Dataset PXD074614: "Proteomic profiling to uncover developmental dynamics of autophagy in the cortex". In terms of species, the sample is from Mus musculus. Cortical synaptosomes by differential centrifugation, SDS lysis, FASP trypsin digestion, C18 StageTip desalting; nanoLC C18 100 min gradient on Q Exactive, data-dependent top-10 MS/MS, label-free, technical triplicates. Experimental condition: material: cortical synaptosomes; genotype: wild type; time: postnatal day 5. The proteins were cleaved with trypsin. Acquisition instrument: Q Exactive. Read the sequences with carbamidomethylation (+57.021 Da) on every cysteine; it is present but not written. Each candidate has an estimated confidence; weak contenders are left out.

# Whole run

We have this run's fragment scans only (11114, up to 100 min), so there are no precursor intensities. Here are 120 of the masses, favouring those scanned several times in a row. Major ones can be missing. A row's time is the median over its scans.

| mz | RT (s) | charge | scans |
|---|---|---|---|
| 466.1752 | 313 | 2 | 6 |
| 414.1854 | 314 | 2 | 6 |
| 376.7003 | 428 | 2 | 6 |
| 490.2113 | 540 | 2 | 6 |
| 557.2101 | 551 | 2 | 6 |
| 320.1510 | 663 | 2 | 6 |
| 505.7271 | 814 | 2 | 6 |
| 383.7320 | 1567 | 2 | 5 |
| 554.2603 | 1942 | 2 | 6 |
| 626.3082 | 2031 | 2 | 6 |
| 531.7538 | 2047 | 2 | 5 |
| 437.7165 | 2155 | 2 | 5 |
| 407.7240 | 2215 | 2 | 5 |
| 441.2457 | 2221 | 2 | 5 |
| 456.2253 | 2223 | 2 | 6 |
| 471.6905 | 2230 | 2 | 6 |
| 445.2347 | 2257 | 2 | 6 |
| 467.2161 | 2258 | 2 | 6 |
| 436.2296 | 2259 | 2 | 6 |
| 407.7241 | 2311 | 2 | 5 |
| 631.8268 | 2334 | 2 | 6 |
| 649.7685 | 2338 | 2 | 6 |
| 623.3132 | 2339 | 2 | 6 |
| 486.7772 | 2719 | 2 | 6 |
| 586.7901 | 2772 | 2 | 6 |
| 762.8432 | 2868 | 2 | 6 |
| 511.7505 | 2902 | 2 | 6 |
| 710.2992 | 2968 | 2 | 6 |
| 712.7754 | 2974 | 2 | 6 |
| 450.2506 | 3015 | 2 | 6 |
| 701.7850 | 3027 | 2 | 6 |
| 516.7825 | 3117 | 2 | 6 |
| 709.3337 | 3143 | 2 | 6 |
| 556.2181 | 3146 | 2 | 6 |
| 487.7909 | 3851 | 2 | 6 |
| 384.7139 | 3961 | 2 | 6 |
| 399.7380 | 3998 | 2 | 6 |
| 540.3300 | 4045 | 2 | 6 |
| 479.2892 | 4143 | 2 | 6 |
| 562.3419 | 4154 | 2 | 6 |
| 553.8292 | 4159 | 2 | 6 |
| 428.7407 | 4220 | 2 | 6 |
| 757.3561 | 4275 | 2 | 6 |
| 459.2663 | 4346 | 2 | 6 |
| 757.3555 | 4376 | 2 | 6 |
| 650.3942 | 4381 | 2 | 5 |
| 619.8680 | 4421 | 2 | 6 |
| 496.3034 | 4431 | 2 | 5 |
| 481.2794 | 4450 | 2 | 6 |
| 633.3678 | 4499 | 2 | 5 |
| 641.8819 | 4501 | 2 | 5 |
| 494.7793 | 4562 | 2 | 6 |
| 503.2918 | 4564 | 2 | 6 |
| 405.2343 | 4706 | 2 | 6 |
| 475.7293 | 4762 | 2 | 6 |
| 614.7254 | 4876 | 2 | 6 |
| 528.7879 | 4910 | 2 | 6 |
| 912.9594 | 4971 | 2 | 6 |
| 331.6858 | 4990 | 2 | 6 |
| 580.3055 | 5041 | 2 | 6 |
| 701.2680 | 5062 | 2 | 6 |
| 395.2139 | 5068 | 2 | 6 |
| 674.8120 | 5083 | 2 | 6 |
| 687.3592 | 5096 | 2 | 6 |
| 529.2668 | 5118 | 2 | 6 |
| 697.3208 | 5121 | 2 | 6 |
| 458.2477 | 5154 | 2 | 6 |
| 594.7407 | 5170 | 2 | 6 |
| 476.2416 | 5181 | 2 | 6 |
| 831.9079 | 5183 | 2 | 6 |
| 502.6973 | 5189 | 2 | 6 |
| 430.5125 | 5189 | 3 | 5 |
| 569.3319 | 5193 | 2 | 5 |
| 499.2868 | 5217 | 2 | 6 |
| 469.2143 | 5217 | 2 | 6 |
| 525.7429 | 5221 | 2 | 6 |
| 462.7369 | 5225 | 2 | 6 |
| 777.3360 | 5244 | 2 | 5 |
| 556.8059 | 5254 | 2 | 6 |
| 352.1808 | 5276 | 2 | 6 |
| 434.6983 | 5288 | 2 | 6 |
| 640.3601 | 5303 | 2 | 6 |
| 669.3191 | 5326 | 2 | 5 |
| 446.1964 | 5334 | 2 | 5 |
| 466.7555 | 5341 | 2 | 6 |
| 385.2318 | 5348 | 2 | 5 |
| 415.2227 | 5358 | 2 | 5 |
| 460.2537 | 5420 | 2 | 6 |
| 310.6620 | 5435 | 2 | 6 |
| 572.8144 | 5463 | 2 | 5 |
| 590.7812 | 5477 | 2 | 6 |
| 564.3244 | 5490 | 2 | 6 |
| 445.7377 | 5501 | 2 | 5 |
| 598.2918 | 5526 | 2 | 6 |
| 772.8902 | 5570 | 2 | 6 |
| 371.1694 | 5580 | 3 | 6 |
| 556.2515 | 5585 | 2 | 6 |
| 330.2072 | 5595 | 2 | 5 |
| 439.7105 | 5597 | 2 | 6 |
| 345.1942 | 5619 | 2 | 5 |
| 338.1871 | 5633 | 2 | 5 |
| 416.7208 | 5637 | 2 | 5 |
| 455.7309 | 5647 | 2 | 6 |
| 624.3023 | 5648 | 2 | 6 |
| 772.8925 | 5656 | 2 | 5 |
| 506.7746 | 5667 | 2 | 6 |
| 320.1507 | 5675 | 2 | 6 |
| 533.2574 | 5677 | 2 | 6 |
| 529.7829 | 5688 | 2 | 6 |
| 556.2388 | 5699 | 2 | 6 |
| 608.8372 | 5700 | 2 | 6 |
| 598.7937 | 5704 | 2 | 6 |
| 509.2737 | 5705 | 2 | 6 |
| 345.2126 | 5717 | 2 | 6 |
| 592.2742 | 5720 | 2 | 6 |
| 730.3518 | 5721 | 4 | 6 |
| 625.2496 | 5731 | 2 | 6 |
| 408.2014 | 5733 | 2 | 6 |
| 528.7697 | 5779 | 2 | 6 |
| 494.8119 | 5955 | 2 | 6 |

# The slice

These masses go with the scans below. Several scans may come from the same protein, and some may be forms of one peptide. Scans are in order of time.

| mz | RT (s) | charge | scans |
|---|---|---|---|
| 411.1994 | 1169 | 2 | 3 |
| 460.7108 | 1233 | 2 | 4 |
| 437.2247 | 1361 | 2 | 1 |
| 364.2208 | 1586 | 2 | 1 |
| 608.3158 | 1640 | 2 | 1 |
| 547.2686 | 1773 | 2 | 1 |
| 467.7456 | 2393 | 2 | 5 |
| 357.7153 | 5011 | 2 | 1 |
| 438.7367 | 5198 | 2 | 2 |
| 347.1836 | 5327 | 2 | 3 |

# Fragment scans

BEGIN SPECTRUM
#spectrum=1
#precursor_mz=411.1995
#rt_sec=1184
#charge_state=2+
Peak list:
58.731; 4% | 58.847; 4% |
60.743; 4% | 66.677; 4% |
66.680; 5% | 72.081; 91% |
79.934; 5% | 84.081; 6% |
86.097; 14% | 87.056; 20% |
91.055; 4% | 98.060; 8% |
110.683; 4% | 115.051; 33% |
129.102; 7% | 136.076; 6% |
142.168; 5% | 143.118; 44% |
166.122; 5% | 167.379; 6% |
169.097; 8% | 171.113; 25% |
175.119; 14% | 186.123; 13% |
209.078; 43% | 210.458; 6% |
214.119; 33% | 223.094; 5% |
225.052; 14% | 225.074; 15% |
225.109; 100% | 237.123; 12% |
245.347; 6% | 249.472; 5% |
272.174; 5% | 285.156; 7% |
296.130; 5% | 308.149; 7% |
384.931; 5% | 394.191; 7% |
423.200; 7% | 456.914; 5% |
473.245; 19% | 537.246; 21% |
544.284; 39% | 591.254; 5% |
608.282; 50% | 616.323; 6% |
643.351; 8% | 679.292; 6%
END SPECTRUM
Best match: [Carbamyl]-AVANTM[Oxidation]R (prob. 0.85)
Source protein: T-complex protein 1 subunit epsilon (Cct5, P80316)
Fragment annotation: {"175.119": "y1", "423.200": "y3", "537.246": "y4", "608.282": "y5", "115.051": "b1", "214.119": "b2", "285.156": "b3", "473.245": "y4-CH4SO", "544.284": "y5-CH4SO", "591.254": "y5-NH3", "296.130": "y5-NH3^2+", "643.351": "y6-CH4SO", "87.056": "a1", "186.123": "a2", "72.081": "imm V"}

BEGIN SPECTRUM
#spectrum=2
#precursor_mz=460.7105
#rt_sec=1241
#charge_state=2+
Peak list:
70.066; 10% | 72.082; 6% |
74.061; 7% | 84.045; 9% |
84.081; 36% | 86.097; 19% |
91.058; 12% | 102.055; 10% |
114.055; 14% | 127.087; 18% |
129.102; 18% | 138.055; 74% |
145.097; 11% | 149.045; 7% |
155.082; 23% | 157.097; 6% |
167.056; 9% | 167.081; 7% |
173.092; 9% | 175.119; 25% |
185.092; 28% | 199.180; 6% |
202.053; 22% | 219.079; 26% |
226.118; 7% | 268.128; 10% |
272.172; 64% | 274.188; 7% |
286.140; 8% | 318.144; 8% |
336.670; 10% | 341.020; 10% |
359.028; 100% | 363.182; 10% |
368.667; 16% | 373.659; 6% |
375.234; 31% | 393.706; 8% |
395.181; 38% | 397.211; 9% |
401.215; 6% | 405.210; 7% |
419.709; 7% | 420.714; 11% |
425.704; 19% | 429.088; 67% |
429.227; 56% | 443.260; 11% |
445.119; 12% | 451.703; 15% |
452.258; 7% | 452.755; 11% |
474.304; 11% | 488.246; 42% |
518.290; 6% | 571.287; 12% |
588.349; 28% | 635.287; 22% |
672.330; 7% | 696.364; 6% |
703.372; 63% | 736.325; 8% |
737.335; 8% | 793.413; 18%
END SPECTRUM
Best match: [Acetyl]-AATM[Oxidation]SEPR (prob. 0.99)
Source protein: Pyrroline-5-carboxylate reductase 3 (Pycr3, Q9DCC4)
Fragment annotation: {"175.119": "y1", "272.172": "y2", "401.215": "y3", "488.246": "y4", "635.287": "y5", "318.144": "y5^2+", "736.325": "y6", "368.667": "y6^2+", "114.055": "b1", "185.092": "b2", "286.140": "b3", "571.287": "y5-CH4SO", "672.330": "y6-CH4SO", "336.670": "y6-CH4SO^2+", "395.181": "y7-H2O^2+", "167.081": "b2-H2O", "268.128": "b3-H2O", "157.097": "a2", "451.703": "precursor-H2O^2+", "70.066": "imm P", "74.061": "imm T", "84.045": "imm E-H2O", "102.055": "imm E"}
Probable co-eluting peptide: AM[Oxidation]DNVTVR (2+), giving b2 219.079, y2 274.188, y3 375.234, y4 474.304, y5 588.349, y6 703.372

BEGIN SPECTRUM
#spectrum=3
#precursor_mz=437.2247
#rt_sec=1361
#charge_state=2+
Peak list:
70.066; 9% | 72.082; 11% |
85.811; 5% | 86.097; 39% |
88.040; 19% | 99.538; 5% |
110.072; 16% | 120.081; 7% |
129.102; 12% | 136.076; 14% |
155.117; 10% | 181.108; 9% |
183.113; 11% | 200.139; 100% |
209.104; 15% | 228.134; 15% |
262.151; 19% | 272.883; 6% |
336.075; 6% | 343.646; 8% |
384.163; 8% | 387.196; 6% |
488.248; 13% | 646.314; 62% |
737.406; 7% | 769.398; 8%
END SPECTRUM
Best match: NISAPESR (prob. 0.35)
Source protein: Large ribosomal subunit protein mL44 (Mrpl44, Q9CY73), if the peptide is right
Fragment annotation: {"262.151": "y2", "488.248": "y4", "646.314": "y6", "228.134": "b2", "200.139": "a2", "70.066": "imm P", "86.097": "imm L/I"}

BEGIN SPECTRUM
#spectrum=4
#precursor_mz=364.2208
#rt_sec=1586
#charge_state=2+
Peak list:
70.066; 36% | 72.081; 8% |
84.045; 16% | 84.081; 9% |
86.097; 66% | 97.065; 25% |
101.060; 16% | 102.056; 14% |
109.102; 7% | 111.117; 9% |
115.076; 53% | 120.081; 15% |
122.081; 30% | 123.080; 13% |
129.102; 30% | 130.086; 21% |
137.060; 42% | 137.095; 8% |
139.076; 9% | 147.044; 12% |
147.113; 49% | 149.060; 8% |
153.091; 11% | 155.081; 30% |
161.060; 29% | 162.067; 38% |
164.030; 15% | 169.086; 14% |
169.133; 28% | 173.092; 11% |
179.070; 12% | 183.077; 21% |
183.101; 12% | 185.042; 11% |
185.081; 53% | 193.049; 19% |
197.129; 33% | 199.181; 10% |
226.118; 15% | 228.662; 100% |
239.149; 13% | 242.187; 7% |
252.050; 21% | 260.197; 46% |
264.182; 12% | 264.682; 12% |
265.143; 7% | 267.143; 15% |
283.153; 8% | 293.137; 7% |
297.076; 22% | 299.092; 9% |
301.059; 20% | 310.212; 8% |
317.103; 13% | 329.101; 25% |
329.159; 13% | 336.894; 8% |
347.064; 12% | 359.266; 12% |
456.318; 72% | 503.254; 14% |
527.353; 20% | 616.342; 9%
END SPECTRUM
Best match: EAAPVIK (prob. 0.85)
Source protein: ATP-dependent (S)-NAD(P)H-hydrate dehydratase (Naxd, Q9CZ42)
Fragment annotation: {"147.113": "y1", "260.197": "y2", "359.266": "y3", "456.318": "y4", "228.662": "y4^2+", "527.353": "y5", "264.182": "y5^2+", "129.102": "y1-H2O", "130.086": "y1-NH3", "242.187": "y2-H2O", "183.077": "b2-H2O", "102.056": "a1", "173.092": "a2", "310.212": "int. PVI", "70.066": "imm P", "72.081": "imm V", "84.045": "imm E-H2O", "84.081": "imm K-NH3", "86.097": "imm L/I"}

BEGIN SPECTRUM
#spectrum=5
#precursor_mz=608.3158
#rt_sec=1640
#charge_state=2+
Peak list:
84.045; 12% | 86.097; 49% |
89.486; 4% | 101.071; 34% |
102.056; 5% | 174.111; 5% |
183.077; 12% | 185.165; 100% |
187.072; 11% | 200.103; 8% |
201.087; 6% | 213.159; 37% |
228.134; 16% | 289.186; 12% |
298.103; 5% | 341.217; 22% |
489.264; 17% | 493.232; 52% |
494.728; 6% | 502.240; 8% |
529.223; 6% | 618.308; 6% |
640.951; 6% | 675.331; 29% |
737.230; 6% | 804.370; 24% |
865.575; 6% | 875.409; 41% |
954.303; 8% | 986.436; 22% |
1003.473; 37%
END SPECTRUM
Best match: IVQAEGEAEAAK (prob. 0.99)
Source protein: Prohibitin-2 (Phb2, O35129)
Fragment annotation: {"289.186": "y3", "489.264": "y5", "618.308": "y6", "675.331": "y7", "804.370": "y8", "875.409": "y9", "1003.473": "y10", "502.240": "y10^2+", "213.159": "b2", "341.217": "b3", "986.436": "y10-NH3", "493.232": "y10-H2O^2+", "185.165": "a2", "183.077": "int. AE-H2O", "187.072": "int. EG", "200.103": "int. QA", "201.087": "int. AE", "228.134": "int. VQ", "84.045": "imm E-H2O", "86.097": "imm L/I", "101.071": "imm Q", "102.056": "imm E"}

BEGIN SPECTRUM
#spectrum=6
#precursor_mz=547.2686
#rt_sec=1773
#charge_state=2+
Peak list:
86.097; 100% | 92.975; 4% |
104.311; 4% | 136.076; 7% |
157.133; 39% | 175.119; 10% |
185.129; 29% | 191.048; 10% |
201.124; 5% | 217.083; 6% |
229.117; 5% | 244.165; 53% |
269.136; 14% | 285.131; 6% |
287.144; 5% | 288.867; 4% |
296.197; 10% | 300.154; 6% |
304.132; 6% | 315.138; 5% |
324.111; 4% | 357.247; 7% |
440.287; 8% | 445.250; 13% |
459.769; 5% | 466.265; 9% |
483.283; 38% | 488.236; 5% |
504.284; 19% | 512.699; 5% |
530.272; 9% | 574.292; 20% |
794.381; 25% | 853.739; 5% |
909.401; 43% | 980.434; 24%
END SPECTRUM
Best match: IADGYEQAAR (prob. 0.99)
Source protein: T-complex protein 1 subunit epsilon (Cct5, P80316)
Fragment annotation: {"175.119": "y1", "445.250": "y4", "574.292": "y5", "794.381": "y7", "909.401": "y8", "980.434": "y9", "185.129": "b2", "300.154": "b3", "157.133": "a2", "86.097": "imm L/I", "136.076": "imm Y"}

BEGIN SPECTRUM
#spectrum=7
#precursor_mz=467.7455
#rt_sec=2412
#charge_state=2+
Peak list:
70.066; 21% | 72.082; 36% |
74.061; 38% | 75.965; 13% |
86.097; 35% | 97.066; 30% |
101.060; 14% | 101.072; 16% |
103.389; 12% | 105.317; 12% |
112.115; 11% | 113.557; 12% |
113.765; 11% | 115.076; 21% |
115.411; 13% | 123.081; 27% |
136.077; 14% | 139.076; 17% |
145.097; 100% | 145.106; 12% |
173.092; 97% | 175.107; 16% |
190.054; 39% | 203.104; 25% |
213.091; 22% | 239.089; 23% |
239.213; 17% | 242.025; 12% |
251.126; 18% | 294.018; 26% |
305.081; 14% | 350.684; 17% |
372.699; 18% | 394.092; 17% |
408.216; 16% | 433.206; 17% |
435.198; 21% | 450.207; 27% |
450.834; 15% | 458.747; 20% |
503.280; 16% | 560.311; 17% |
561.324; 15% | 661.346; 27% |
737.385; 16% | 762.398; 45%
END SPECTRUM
Best match: TATTGPGTTK (prob. 0.90)
Source protein: a variant or close relative of Microtubule-associated protein 1B (Map1b, P14873)
Fragment annotation: {"503.280": "y5", "560.311": "y6", "661.346": "y7", "762.398": "y8", "173.092": "b2", "372.699": "y8-H2O^2+", "408.216": "y9-H2O^2+", "74.061": "a1", "145.097": "a2", "458.747": "precursor-H2O^2+", "70.066": "imm P"}

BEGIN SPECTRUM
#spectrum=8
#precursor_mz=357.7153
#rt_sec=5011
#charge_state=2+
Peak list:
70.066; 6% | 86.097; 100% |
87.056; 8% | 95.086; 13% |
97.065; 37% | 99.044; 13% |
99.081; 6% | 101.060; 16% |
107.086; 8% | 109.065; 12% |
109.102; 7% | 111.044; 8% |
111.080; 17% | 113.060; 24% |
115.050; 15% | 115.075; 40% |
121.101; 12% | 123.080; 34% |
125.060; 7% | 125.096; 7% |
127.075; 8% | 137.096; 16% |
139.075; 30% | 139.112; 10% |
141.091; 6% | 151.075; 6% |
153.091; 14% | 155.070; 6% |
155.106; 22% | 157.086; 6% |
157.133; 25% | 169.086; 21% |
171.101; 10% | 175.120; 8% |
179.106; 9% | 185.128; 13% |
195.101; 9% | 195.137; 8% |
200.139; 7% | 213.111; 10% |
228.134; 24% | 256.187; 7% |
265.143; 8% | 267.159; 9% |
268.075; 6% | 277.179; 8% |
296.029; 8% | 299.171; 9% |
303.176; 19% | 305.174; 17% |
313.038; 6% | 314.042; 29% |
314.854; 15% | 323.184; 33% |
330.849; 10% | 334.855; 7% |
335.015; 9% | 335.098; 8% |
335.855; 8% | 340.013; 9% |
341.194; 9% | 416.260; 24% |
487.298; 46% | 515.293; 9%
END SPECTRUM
Best match: [Carbamyl]-AIAIAGR (prob. 0.80)
Source protein: Dihydropyrimidinase-related protein 1 (Crmp1, P97427) (or a close relative), if the peptide is right
Fragment annotation: {"175.120": "y1", "303.176": "y3", "416.260": "y4", "487.298": "y5", "115.050": "b1", "228.134": "b2", "299.171": "b3", "87.056": "a1", "200.139": "a2", "86.097": "imm L/I"}

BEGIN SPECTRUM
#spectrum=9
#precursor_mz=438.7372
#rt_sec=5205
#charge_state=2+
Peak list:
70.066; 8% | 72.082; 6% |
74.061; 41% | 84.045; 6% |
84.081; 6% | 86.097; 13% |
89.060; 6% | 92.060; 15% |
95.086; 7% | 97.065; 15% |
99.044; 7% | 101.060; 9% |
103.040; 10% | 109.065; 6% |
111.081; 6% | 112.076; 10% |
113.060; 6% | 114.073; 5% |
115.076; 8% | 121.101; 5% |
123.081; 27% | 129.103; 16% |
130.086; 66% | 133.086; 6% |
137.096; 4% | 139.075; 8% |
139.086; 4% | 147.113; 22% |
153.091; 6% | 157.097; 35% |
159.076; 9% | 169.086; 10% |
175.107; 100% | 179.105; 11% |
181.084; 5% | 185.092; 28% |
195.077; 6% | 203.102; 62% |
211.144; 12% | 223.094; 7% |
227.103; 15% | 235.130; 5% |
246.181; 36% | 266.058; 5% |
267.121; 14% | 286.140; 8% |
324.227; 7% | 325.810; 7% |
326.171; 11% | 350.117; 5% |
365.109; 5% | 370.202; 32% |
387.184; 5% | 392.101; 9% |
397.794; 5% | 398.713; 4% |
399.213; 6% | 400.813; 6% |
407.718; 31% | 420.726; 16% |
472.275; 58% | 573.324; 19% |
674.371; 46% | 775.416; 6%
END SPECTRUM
Best match: TTTTPEVK (prob. 0.99)
Source protein: Microtubule-associated protein 1B (Map1b, P14873)
Fragment annotation: {"147.113": "y1", "246.181": "y2", "472.275": "y4", "573.324": "y5", "674.371": "y6", "775.416": "y7", "203.102": "b2", "129.103": "y1-H2O", "130.086": "y1-NH3", "185.092": "b2-H2O", "286.140": "b3-H2O", "387.184": "b4-H2O", "74.061": "a1", "175.107": "a2", "227.103": "int. PE", "326.171": "int. PEV", "70.066": "imm P", "72.082": "imm V", "84.045": "imm E-H2O", "84.081": "imm K-NH3"}

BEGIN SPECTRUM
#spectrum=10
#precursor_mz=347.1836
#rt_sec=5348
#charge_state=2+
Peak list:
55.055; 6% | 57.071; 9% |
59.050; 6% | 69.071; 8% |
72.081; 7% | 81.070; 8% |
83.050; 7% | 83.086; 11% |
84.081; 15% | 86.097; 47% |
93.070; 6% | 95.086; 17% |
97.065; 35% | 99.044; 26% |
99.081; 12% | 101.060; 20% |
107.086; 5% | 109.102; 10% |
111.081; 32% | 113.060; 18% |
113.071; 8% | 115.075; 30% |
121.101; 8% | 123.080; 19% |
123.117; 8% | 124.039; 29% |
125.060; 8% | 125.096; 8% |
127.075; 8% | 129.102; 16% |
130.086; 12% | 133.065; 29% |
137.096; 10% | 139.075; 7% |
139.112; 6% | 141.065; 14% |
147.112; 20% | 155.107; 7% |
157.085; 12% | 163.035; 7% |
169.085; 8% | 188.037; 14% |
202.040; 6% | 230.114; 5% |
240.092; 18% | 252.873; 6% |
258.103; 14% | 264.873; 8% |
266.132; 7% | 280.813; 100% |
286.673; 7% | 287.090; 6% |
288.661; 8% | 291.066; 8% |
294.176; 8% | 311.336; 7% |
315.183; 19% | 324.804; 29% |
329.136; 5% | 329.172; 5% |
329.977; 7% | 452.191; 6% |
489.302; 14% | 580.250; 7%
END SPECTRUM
Best match: GM[Oxidation]GTALK (prob. 0.90)
Source protein: Prohibitin-2 (Phb2, O35129)
Fragment annotation: {"147.112": "y1", "489.302": "y5", "129.102": "y1-H2O", "130.086": "y1-NH3", "141.065": "b2-CH4SO", "315.183": "precursor-CH4SO^2+", "84.081": "imm K-NH3", "86.097": "imm L/I"}

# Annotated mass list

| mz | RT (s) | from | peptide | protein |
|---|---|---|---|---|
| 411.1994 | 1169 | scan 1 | [Carbamyl]-AVANTM[Oxidation]R | Cct5 |
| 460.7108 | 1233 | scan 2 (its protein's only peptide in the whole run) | [Acetyl]-AATM[Oxidation]SEPR | Pycr3 (rests on one peptide) |
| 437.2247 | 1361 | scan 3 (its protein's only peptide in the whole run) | NISAPESR (only a guess) | Mrpl44, if the peptide is right (rests on one peptide) |
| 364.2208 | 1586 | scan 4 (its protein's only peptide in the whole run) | EAAPVIK | Naxd (rests on one peptide) |
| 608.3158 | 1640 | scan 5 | IVQAEGEAEAAK | Phb2 |
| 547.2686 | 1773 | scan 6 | IADGYEQAAR | Cct5 |
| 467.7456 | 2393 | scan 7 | TATTGPGTTK | a variant or close relative of Map1b |
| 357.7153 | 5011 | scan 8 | [Carbamyl]-AIAIAGR (uncertain) | Crmp1 (or a close relative), if the peptide is right |
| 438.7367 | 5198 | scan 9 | TTTTPEVK | Map1b |
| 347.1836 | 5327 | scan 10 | GM[Oxidation]GTALK | Phb2 |

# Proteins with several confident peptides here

- Scans 1 and 6: 2 peptides of T-complex protein 1 subunit epsilon (Cct5, P80316). These scans cover residues 43-49 and 133-142 of its 541 residues.
- Scans 5 and 10: 2 peptides of Prohibitin-2 (Phb2, O35129). These scans cover residues 18-24 and 225-236 of its 299 residues.
- Scans 7 and 9: 2 peptides of Microtubule-associated protein 1B (Map1b, P14873) or of its close relatives.